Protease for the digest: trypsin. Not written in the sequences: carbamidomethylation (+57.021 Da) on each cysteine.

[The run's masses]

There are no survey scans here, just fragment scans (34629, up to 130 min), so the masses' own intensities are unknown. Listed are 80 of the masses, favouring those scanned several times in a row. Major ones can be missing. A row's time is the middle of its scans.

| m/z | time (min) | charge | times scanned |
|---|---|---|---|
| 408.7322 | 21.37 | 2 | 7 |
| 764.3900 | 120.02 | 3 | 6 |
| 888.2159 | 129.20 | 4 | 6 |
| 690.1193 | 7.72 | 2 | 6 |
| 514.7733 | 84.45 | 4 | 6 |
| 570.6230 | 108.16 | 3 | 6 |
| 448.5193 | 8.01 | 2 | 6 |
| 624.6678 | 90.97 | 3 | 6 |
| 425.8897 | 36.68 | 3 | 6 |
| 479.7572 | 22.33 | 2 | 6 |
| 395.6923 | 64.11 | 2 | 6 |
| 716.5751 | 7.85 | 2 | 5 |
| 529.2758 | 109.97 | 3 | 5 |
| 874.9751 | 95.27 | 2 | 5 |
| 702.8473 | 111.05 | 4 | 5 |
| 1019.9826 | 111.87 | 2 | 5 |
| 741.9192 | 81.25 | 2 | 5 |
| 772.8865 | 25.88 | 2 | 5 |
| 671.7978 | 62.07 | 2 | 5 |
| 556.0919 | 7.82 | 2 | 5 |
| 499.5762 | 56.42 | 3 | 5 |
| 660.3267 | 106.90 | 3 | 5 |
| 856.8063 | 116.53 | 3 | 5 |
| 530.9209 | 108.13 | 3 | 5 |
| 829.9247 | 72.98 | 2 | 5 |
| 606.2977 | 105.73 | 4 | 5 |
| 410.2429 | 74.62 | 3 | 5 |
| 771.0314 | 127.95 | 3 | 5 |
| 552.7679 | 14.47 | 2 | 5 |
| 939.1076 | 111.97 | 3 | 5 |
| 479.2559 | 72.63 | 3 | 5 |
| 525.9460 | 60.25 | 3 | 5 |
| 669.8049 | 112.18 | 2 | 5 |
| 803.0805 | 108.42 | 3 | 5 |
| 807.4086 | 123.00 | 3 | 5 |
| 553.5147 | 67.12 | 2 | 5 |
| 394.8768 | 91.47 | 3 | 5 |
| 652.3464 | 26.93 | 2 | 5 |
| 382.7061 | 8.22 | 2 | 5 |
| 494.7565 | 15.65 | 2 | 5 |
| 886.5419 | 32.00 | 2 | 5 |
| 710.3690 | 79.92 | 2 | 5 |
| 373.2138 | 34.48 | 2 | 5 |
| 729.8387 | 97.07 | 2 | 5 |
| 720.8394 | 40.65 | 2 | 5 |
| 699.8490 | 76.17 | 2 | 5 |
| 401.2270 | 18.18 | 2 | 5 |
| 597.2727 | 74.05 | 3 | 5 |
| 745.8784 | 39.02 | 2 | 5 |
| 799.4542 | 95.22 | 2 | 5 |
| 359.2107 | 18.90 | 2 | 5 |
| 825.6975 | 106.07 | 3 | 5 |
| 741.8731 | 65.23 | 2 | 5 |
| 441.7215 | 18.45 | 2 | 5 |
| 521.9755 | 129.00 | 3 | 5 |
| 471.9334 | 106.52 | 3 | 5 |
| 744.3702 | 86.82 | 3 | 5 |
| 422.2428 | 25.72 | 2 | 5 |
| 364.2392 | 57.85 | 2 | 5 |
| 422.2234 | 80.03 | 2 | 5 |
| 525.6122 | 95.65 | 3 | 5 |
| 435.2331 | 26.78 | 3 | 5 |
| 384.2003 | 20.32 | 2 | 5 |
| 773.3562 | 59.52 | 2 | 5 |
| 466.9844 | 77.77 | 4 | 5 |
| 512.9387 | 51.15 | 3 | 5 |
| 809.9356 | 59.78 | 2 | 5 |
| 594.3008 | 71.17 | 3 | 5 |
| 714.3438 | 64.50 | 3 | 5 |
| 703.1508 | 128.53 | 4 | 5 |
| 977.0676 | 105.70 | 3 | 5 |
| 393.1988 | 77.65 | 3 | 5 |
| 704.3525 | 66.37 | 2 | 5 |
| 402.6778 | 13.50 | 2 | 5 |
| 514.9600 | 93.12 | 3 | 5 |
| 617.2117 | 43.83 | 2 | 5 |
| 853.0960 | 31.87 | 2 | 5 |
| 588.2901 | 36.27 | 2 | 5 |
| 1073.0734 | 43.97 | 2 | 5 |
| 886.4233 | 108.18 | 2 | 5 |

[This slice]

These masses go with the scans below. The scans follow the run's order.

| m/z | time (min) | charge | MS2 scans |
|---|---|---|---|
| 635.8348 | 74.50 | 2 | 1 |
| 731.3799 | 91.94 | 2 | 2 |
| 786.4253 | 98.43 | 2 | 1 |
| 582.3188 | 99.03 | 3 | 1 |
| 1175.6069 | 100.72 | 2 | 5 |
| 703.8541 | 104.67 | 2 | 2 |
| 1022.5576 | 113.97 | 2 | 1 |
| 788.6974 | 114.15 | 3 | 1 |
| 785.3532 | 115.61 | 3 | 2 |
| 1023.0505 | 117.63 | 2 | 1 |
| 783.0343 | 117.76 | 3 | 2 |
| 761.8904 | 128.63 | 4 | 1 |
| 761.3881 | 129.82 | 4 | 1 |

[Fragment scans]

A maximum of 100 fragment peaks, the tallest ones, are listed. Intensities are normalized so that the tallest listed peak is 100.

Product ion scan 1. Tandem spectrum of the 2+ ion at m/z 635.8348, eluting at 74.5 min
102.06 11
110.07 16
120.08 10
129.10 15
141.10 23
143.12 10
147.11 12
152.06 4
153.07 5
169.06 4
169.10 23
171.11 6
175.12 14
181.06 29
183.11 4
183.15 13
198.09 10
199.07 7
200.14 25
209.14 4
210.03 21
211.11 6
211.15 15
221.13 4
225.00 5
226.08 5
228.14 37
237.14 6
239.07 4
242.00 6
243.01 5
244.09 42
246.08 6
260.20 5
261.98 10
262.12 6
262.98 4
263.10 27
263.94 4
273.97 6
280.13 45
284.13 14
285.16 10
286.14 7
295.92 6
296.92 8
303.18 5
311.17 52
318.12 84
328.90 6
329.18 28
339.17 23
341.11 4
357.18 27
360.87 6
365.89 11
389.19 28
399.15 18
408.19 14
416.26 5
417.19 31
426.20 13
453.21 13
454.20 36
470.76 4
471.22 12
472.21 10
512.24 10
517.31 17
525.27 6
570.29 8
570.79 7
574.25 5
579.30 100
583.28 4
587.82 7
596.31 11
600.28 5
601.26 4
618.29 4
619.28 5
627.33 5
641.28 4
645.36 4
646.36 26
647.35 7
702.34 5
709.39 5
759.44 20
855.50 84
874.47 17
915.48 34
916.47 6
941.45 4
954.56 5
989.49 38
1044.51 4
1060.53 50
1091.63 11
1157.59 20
Best candidate: IPADDLETLQR
P(correct): 99%
Competing matches: none
Peak assignments: 102.06 is imm E; 175.12 is y1; 183.15 is a2; 211.15 is b2; 284.13 is internal PAD; 303.18 is y2; 399.15 is internal PADD; 416.26 is y3; 512.24 is b5; 517.31 is y4; 570.29 is y10-H2O++; 570.79 is y10-NH3++; 579.30 is y10++; 641.28 is internal PADDLE; 646.36 is y5; 759.44 is y6; 874.47 is y7; 989.49 is y8; 1060.53 is y9; 1157.59 is y10

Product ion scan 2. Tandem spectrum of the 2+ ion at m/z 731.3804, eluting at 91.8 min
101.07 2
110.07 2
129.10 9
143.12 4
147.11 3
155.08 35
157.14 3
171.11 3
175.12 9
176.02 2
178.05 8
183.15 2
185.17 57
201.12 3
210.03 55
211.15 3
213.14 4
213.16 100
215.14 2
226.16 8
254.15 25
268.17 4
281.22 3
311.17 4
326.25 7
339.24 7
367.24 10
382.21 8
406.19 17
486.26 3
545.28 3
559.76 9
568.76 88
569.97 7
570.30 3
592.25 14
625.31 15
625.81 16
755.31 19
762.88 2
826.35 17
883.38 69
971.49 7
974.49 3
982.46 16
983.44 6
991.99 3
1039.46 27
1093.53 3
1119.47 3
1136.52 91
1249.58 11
Best candidate: IVLPGVGAYADCAR
P(correct): 99%
Competing matches: none
Peak assignments: 155.08 is internal PG; 175.12 is y1; 183.15 is internal LP-CO; 185.17 is a2; 211.15 is internal LP; 213.16 is b2; 254.15 is internal PGV; 268.17 is internal LPG; 311.17 is internal PGVG; 326.25 is b3; 367.24 is internal VLPG; 382.21 is internal PGVGA; 406.19 is y3; 559.76 is y11-H2O++; 568.76 is y11++; 592.25 is y5; 625.31 is y12++; 625.81 is y12++ isotope; 755.31 is y6; 826.35 is y7; 883.38 is y8; 982.46 is y9; 1039.46 is y10; 1136.52 is y11

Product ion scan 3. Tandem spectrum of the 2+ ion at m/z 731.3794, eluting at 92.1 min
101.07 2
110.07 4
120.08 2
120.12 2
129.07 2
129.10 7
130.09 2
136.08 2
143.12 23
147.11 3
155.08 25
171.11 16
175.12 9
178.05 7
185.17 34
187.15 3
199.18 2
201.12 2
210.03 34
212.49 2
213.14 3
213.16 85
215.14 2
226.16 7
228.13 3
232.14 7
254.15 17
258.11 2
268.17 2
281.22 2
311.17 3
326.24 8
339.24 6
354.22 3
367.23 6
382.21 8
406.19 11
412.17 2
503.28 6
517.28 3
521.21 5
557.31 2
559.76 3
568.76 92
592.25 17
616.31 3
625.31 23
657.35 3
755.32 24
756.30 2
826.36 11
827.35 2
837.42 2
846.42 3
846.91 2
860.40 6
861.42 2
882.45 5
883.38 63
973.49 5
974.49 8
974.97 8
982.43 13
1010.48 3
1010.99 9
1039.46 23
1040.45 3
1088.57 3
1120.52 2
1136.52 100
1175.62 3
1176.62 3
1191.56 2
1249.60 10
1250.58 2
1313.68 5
The same precursor as scan 2 and at about the same time. Shared peaks include that scan's y5, y6, y7, y8, y10, y11, y11++ and y12++.
Best candidate: IVLPGVGAYADCAR
P(correct): 99%
Competing matches: none
Peak assignments: 101.07 is internal GA-CO; 129.07 is internal GA; 136.08 is imm Y; 155.08 is internal PG; 175.12 is y1; 185.17 is a2; 213.16 is b2; 228.13 is internal VGA; 254.15 is internal PGV; 268.17 is internal LPG; 311.17 is internal PGVG; 326.24 is b3; 367.23 is internal VLPG; 382.21 is internal PGVGA; 406.19 is y3; 521.21 is y4; 559.76 is y11-H2O++; 568.76 is y11++; 592.25 is y5; 625.31 is y12++; 755.32 is y6; 826.36 is y7; 883.38 is y8; 1039.46 is y10; 1136.52 is y11; 1249.60 is y12

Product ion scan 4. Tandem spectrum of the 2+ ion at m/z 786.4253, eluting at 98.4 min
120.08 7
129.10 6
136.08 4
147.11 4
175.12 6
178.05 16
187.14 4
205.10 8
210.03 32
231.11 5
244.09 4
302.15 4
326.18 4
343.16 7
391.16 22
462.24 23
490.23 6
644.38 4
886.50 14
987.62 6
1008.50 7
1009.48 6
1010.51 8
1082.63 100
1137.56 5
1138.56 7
Best candidate: FGADVPVELATPVTR
P(correct): 90%
Competing matches: none
Peak assignments: 120.08 is imm F; 175.12 is y1; 205.10 is b2; 244.09 is internal GAD; 343.16 is internal GADV; 391.16 is b4; 462.24 is a5; 490.23 is b5; 644.38 is y6; 886.50 is y8; 1082.63 is y10

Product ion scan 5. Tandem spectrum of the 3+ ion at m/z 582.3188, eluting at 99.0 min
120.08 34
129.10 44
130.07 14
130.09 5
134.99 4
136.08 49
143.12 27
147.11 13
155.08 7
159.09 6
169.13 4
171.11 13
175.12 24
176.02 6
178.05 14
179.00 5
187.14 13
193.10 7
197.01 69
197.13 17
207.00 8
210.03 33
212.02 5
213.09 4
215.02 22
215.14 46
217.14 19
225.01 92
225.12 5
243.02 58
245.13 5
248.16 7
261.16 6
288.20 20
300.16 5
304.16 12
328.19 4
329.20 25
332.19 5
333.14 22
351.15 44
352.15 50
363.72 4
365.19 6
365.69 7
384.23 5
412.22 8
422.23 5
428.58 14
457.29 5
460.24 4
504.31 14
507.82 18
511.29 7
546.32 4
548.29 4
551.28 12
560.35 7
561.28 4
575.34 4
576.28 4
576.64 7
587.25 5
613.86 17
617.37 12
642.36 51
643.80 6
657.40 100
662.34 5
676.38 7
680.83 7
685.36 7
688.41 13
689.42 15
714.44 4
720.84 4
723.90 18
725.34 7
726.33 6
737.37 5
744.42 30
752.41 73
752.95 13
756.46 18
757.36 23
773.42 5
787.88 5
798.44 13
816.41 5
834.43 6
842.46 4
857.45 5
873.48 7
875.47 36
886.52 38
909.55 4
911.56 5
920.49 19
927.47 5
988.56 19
Best candidate: IGRDEWIGQAATLAGGK as its M+2 isotope
P(correct): 90%
Competing matches: none
Peak assignments: 129.10 is y1-H2O; 130.09 is y1-NH3; 143.12 is a2; 147.11 is y1; 159.09 is imm W; 171.11 is b2; 261.16 is y3; 332.19 is y4; 546.32 is y6; 617.37 is y7; 688.41 is y8; 757.36 is b6; 798.44 is y9-H2O; 873.48 is y10; 927.47 is b8

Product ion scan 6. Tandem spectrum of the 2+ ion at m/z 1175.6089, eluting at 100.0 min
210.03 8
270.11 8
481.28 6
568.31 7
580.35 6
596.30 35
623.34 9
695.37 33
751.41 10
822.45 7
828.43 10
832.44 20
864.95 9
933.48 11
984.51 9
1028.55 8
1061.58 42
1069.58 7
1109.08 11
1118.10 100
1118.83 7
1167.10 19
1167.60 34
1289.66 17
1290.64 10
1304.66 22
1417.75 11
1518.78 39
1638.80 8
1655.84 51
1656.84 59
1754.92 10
Best candidate: unknown

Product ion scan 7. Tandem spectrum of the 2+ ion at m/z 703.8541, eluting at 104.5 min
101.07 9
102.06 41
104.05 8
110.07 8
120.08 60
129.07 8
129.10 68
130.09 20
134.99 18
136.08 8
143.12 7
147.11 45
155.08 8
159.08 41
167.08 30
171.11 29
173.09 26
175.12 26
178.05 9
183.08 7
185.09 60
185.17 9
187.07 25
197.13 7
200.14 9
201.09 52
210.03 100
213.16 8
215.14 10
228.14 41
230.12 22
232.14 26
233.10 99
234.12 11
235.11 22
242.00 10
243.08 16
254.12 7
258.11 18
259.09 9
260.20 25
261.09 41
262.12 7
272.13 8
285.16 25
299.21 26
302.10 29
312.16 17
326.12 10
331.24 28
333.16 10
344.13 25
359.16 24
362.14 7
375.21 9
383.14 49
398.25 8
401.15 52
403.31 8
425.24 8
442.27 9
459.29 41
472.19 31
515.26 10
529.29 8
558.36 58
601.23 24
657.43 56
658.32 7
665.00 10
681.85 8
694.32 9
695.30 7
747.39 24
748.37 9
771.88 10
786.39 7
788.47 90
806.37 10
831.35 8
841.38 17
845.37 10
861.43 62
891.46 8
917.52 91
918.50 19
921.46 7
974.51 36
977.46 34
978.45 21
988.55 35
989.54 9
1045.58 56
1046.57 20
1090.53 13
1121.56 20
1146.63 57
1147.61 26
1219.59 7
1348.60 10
Best candidate: EMTGAEMVVQALK
P(correct): 99%
Competing matches: none
Peak assignments: 101.07 is imm Q; 102.06 is a1; 104.05 is imm M; 129.10 is y1-H2O; 130.09 is y1-NH3; 147.11 is y1; 230.12 is internal TGA; 233.10 is a2; 243.08 is b2-H2O; 258.11 is internal GAE; 260.20 is y2; 261.09 is b2; 331.24 is y3; 344.13 is b3-H2O; 359.16 is internal TGAE; 362.14 is b3; 398.25 is internal VVQA; 401.15 is b4-H2O; 442.27 is y4-NH3; 459.29 is y4; 472.19 is b5-H2O; 558.36 is y5; 601.23 is b6-H2O; 657.43 is y6; 788.47 is y7; 831.35 is b8-H2O; 917.52 is y8; 988.55 is y9; 1045.58 is y10; 1146.63 is y11

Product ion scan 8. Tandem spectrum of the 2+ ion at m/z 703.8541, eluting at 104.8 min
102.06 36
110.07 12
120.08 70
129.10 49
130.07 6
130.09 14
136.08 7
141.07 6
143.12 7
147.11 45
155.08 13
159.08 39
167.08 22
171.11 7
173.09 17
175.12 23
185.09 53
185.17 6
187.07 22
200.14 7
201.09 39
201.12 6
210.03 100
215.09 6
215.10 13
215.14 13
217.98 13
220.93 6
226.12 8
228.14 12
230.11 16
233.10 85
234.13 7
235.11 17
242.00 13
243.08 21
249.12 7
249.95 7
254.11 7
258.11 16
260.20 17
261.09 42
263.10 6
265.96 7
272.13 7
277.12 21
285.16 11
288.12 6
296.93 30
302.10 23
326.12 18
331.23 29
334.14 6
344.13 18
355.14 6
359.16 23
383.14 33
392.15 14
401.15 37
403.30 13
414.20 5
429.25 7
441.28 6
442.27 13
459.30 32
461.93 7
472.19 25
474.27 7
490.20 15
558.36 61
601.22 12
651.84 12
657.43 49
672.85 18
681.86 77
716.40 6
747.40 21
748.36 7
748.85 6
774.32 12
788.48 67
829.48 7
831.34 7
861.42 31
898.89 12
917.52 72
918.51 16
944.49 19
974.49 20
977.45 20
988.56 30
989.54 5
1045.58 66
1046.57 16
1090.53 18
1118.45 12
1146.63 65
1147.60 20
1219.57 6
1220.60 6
The same precursor as scan 7 and at about the same time. Shared peaks include scan 7's y4, y5, y6, y7, y8, y9, y10 and y11.
Best candidate: EMTGAEMVVQALK
P(correct): 99%
Competing matches: none
Peak assignments: 102.06 is a1; 129.10 is y1-H2O; 130.09 is y1-NH3; 141.07 is internal TG-H2O; 147.11 is y1; 159.08 is internal TG; 173.09 is internal AE-CO; 200.14 is internal VQ-CO; 201.09 is internal AE; 228.14 is internal VQ; 230.11 is internal TGA; 233.10 is a2; 243.08 is b2-H2O; 258.11 is internal GAE; 260.20 is y2; 261.09 is b2; 331.23 is y3; 334.14 is a3; 344.13 is b3-H2O; 359.16 is internal TGAE; 401.15 is b4-H2O; 441.28 is y4-H2O; 442.27 is y4-NH3; 459.30 is y4; 472.19 is b5-H2O; 490.20 is b5; 558.36 is y5; 657.43 is y6; 788.48 is y7; 831.34 is b8-H2O; 917.52 is y8; 988.56 is y9; 1045.58 is y10; 1146.63 is y11

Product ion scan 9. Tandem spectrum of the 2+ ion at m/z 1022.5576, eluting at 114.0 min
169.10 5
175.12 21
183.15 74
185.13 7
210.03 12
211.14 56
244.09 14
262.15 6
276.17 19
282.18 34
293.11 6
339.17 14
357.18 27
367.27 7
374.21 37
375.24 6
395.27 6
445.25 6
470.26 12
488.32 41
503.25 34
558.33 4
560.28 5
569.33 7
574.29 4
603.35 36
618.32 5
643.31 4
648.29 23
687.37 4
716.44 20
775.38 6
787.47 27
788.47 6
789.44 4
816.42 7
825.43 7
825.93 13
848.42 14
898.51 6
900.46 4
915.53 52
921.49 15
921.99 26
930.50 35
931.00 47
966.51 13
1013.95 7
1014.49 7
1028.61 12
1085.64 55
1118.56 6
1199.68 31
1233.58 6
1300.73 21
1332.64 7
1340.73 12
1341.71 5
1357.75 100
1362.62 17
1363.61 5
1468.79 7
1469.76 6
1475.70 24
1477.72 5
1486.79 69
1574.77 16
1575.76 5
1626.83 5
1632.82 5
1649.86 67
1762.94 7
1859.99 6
Best candidate: IAPIYEGTNGIQAIDLVTR
P(correct): 99%
Competing matches: none
Peak assignments: 169.10 is internal AP; 175.12 is y1; 183.15 is internal PI-CO; 185.13 is b2; 211.14 is internal PI; 276.17 is y2; 282.18 is b3; 293.11 is internal YE; 367.27 is a4; 374.21 is internal PIY; 375.24 is y3; 395.27 is b4; 488.32 is y4; 503.25 is internal PIYE; 558.33 is b5; 560.28 is internal PIYEG; 603.35 is y5; 687.37 is b6; 716.44 is y6; 787.47 is y7; 816.42 is y15-H2O++; 825.43 is y15++; 825.93 is y15++ isotope; 898.51 is y8-NH3; 915.53 is y8; 921.49 is y17-H2O++; 921.99 is y17-NH3++; 930.50 is y17++; 931.00 is y17++ isotope; 1028.61 is y9; 1085.64 is y10; 1199.68 is y11; 1300.73 is y12; 1340.73 is y13-NH3; 1357.75 is y13; 1468.79 is y14-H2O; 1469.76 is y14-NH3; 1486.79 is y14; 1632.82 is y15-NH3; 1649.86 is y15; 1762.94 is y16; 1859.99 is y17
Likely co-fragmented peptide: ENLLVIEDAAQSIGGSQDGK (2+, m/z 1022.51): 244.09 is b2; 357.18 is b3; 470.26 is b4; 569.33 is b5; 848.42 is y9; 1118.56 is y12; 1233.58 is y13; 1362.62 is y14; 1475.70 is y15; 1574.77 is y16

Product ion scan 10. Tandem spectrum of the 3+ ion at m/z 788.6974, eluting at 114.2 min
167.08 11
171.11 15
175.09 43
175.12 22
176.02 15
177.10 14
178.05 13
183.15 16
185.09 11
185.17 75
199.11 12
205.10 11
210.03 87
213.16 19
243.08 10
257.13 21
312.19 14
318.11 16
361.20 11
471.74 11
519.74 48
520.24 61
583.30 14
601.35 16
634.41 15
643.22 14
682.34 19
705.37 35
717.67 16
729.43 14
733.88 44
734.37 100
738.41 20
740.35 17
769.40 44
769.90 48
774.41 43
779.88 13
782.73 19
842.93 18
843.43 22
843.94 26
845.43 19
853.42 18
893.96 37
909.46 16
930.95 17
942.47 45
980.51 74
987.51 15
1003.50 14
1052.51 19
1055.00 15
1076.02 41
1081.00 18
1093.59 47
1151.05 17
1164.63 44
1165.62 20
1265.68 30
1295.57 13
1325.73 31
Best candidate: EM[Oxidation]DWTFAGPFGTYDKGQLQR as its M+1 isotope
P(correct): 80%
Competing matches: EMDW[Oxidation]TFAGPFGTYDKGQLQR as its M+1 isotope [10%]
The site of the modification is ambiguous.
Peak assignments, taking the likeliest candidate: 175.12 is y1; 583.30 is y10++; 601.35 is y5; 705.37 is y12++; 733.88 is y13++; 769.40 is y14++; 769.90 is y14++ isotope; 842.93 is y15++; 843.43 is y15++ isotope; 1165.62 is y10

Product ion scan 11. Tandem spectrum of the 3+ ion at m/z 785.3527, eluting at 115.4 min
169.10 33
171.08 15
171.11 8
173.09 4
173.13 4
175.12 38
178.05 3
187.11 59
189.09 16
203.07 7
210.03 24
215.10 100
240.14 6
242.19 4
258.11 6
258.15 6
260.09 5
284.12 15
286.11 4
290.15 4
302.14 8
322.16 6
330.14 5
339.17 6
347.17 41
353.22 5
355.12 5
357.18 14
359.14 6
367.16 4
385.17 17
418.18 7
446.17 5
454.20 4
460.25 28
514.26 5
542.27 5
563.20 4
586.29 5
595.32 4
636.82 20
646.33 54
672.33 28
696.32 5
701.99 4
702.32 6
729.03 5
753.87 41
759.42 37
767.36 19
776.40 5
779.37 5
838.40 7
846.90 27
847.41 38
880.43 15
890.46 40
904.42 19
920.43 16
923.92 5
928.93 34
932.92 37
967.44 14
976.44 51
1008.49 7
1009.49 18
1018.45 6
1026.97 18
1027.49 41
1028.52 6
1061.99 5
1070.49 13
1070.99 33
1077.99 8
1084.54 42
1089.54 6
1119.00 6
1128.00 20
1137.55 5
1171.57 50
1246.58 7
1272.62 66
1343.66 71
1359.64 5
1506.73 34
Best candidate: VDSTSGDWYATSGHMIWIGDR
P(correct): 50%
Competing matches: VDSTSGDWYATSGHMLWIGDR [50%]
I/L variants: identical fragment masses.
Peak assignments, taking the likeliest candidate: 171.08 is internal ST-H2O; 171.11 is internal IG; 173.09 is internal AT; 175.12 is y1; 187.11 is a2; 189.09 is internal ST; 203.07 is internal DS; 215.10 is b2; 260.09 is internal SGD; 284.12 is b3-H2O; 290.15 is y2; 302.14 is b3; 330.14 is y3-NH3; 347.17 is y3; 359.14 is internal GDW; 385.17 is b4-H2O; 446.17 is internal SGDW; 460.25 is y4; 514.26 is y8++; 586.29 is y10++; 636.82 is y11++; 646.33 is y5; 672.33 is y12++; 753.87 is y13++; 759.42 is y6; 838.40 is y14-NH3++; 846.90 is y14++; 890.46 is y7; 904.42 is y15++; 923.92 is y16-H2O++; 932.92 is y16++; 967.44 is y17-H2O++; 976.44 is y17++; 1018.45 is y18-NH3++; 1026.97 is y18++; 1061.99 is y19-NH3++; 1070.49 is y19++; 1070.99 is y19++ isotope; 1084.54 is y9; 1119.00 is y20-H2O++; 1128.00 is y20++; 1171.57 is y10; 1272.62 is y11; 1343.66 is y12; 1506.73 is y13

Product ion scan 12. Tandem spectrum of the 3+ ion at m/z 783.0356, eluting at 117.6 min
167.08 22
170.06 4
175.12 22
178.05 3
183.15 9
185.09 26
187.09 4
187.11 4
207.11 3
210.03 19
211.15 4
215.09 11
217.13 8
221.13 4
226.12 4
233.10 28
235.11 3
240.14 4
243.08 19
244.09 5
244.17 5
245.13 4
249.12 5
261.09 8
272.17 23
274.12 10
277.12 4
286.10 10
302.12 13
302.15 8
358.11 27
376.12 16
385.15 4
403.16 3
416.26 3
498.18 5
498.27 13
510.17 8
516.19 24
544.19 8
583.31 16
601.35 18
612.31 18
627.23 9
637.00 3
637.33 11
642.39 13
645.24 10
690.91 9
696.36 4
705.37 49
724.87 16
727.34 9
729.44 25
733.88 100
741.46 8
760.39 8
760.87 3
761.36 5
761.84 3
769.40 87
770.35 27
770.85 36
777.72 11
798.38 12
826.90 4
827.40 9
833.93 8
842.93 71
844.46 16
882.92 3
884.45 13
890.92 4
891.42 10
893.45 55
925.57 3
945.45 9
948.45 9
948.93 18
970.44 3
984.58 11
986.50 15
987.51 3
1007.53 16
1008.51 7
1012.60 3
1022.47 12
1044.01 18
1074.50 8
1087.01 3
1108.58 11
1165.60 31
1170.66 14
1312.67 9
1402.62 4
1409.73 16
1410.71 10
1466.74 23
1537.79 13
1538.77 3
Best candidate: EMDWTFAGPFGTYDKGQLQR
P(correct): 99%
Competing matches: none
Peak assignments: 175.12 is y1; 217.13 is internal PF-CO; 221.13 is internal TF-CO; 226.12 is internal AGP; 233.10 is a2; 243.08 is b2-H2O; 245.13 is internal PF; 249.12 is internal TF; 261.09 is b2; 274.12 is internal DW-CO; 302.12 is internal DW; 302.15 is internal GPF; 358.11 is b3-H2O; 376.12 is b3; 385.15 is internal DWT-H2O; 403.16 is internal DWT; 416.26 is y3; 544.19 is b4-H2O; 583.31 is y10++; 601.35 is y5; 645.24 is b5-H2O; 696.36 is y12-H2O++; 705.37 is y12++; 724.87 is y13-H2O++; 729.44 is y6; 733.88 is y13++; 760.39 is y14-H2O++; 769.40 is y14++; 833.93 is y15-H2O++; 842.93 is y15++; 844.46 is y7; 884.45 is y16-H2O++; 893.45 is y16++; 986.50 is y17++; 1007.53 is y8; 1044.01 is y18++; 1108.58 is y9; 1165.60 is y10; 1312.67 is y11; 1409.73 is y12; 1466.74 is y13; 1537.79 is y14

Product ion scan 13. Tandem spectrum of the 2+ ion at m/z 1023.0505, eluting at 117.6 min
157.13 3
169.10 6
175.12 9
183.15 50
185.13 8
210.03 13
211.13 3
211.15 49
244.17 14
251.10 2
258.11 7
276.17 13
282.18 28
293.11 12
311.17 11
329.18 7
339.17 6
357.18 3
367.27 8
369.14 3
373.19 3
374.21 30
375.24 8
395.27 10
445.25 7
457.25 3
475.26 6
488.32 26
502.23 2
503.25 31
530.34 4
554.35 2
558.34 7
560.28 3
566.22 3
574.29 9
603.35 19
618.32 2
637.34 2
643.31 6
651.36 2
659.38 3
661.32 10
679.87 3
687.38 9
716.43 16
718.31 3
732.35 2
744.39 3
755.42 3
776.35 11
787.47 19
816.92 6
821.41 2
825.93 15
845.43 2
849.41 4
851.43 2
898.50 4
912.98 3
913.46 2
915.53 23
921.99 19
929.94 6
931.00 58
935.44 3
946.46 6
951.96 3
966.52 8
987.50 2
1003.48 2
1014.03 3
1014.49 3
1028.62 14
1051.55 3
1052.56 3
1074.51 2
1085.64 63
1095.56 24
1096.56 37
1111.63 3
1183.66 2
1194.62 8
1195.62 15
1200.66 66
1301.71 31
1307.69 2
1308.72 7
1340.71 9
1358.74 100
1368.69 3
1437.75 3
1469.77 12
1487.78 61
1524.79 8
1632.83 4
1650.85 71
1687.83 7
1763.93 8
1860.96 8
Compared with scan 9, the neutral mass is about 0.99 Da heavier. Shared peaks include that scan's y3, y4, y5, y6, y7, y8, y9 and y10. Moved by the same mass: scan 9's y11 to 1200.66, y12 to 1301.71, y13 to 1358.74, y14 to 1487.78, y15 to 1650.85.
Best candidate: IAPIYEGTN[Deamidated]GIQAIDLVTR
P(correct): 99%
Competing matches: none
Peak assignments: 157.13 is a2; 169.10 is internal AP; 175.12 is y1; 183.15 is internal PI-CO; 185.13 is b2; 211.15 is internal PI; 276.17 is y2; 282.18 is b3; 293.11 is internal YE; 367.27 is a4; 374.21 is internal PIY; 375.24 is y3; 395.27 is b4; 445.25 is internal APIY; 488.32 is y4; 503.25 is internal PIYE; 530.34 is a5; 558.34 is b5; 560.28 is internal PIYEG; 603.35 is y5; 651.36 is y12++; 659.38 is a6; 661.32 is internal PIYEGT; 679.87 is y13++; 687.38 is b6; 716.43 is y6; 744.39 is b7; 787.47 is y7; 816.92 is y15-H2O++; 825.93 is y15++; 898.50 is y8-NH3; 915.53 is y8; 921.99 is y17-H2O++; 931.00 is y17++; 966.52 is y18++; 1028.62 is y9; 1085.64 is y10; 1183.66 is y11-NH3; 1200.66 is y11; 1301.71 is y12; 1340.71 is y13-H2O; 1358.74 is y13; 1469.77 is y14-H2O; 1487.78 is y14; 1632.83 is y15-H2O; 1650.85 is y15; 1763.93 is y16; 1860.96 is y17

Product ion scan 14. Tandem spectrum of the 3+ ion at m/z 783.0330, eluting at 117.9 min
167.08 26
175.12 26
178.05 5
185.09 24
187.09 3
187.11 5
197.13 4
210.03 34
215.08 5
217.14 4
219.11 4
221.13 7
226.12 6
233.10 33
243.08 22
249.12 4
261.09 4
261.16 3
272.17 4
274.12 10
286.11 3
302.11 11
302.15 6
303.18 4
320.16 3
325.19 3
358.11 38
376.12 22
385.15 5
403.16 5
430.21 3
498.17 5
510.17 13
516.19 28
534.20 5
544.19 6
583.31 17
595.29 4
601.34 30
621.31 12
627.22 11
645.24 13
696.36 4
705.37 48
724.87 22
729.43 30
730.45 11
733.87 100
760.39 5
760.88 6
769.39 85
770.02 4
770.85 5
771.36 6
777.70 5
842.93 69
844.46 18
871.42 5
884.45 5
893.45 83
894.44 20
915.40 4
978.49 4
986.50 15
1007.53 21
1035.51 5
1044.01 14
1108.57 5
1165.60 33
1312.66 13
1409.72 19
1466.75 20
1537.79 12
Same precursor as scan 12 and at about the same time. Shared peaks include scan 12's y13, y13++, y14, y14++, y15++, y16++, y17++ and y18++.
Best candidate: EMDWTFAGPFGTYDKGQLQR
P(correct): 99%
Competing matches: none
Peak assignments: 175.12 is y1; 219.11 is internal FA; 221.13 is internal TF-CO; 226.12 is internal AGP; 233.10 is a2; 243.08 is b2-H2O; 249.12 is internal TF; 261.09 is b2; 274.12 is internal DW-CO; 302.11 is internal DW; 302.15 is internal GPF; 303.18 is y2; 358.11 is b3-H2O; 376.12 is b3; 385.15 is internal DWT-H2O; 403.16 is internal DWT; 534.20 is internal MDWT; 544.19 is b4-H2O; 583.31 is y10++; 601.34 is y5; 645.24 is b5-H2O; 696.36 is y12-H2O++; 705.37 is y12++; 724.87 is y13-H2O++; 729.43 is y6; 733.87 is y13++; 760.39 is y14-H2O++; 760.88 is y14-NH3++; 769.39 is y14++; 842.93 is y15++; 844.46 is y7; 884.45 is y16-H2O++; 893.45 is y16++; 986.50 is y17++; 1007.53 is y8; 1044.01 is y18++; 1108.57 is y9; 1165.60 is y10; 1312.66 is y11; 1409.72 is y12; 1466.75 is y13; 1537.79 is y14

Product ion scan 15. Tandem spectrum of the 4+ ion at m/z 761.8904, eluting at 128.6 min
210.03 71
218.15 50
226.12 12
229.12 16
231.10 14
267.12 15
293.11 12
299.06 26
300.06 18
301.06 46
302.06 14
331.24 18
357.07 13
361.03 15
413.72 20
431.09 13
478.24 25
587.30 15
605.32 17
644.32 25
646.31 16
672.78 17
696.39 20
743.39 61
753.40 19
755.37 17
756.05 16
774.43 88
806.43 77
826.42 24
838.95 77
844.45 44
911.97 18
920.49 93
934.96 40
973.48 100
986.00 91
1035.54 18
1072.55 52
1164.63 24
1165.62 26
Best candidate: KAMNAAGVTEVMYEGVNIGDKDFSALIAK as its M+2 isotope
P(correct): 90%
Competing matches: none
Peak assignments: 218.15 is y2; 229.12 is internal EV; 231.10 is internal TE; 293.11 is internal YE; 331.24 is y3; 413.72 is b9-H2O++; 478.24 is b10-H2O++; 587.30 is b6; 644.32 is b7; 696.39 is y13++; 743.39 is b8; 774.43 is y15++; 838.95 is y16++; 844.45 is b9; 911.97 is y17-NH3++; 920.49 is y17++; 973.48 is b10; 986.00 is y18++; 1035.54 is y19++; 1072.55 is b11; 1164.63 is y11

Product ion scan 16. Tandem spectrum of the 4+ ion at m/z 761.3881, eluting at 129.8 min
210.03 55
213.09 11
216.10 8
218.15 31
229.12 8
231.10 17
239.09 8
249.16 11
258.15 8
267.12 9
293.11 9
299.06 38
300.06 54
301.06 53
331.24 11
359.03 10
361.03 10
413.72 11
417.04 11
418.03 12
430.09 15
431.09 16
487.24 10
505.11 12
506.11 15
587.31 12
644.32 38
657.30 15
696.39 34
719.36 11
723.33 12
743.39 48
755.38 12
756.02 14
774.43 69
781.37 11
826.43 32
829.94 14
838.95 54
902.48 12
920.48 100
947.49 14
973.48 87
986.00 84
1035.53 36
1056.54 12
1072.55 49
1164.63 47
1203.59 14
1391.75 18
Best candidate: KAMNAAGVTEVMYEGVNIGDKDFSALIAK
P(correct): 90%
Competing matches: none
Peak assignments: 213.09 is internal TE-H2O; 218.15 is y2; 229.12 is internal EV; 231.10 is internal TE; 258.15 is internal GVT; 293.11 is internal YE; 331.24 is y3; 413.72 is b9-H2O++; 487.24 is b10++; 644.32 is b7; 696.39 is y13++; 743.39 is b8; 774.43 is y15++; 826.43 is b9-H2O; 829.94 is y16-H2O++; 838.95 is y16++; 920.48 is y17++; 973.48 is b10; 986.00 is y18++; 1035.53 is y19++; 1072.55 is b11; 1164.63 is y11; 1203.59 is b12; 1391.75 is y13

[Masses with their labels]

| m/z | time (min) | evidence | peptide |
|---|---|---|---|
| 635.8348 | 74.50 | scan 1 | IPADDLETLQR |
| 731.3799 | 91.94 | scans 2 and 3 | IVLPGVGAYADCAR |
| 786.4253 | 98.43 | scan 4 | FGADVPVELATPVTR |
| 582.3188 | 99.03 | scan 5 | IGRDEWIGQAATLAGGK as its M+2 isotope |
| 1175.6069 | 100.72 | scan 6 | unlabelled |
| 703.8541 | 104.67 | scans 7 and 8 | EMTGAEMVVQALK |
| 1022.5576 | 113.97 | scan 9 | IAPIYEGTNGIQAIDLVTR |
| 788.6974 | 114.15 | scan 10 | EM[Oxidation]DWTFAGPFGTYDKGQLQR as its M+1 isotope (site uncertain) |
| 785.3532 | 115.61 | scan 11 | VDSTSGDWYATSGHMIWIGDR (I or L uncertain) |
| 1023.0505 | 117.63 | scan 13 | IAPIYEGTN[Deamidated]GIQAIDLVTR |
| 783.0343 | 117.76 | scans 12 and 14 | EMDWTFAGPFGTYDKGQLQR |
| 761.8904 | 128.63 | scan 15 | KAMNAAGVTEVMYEGVNIGDKDFSALIAK as its M+2 isotope |
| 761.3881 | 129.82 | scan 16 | KAMNAAGVTEVMYEGVNIGDKDFSALIAK |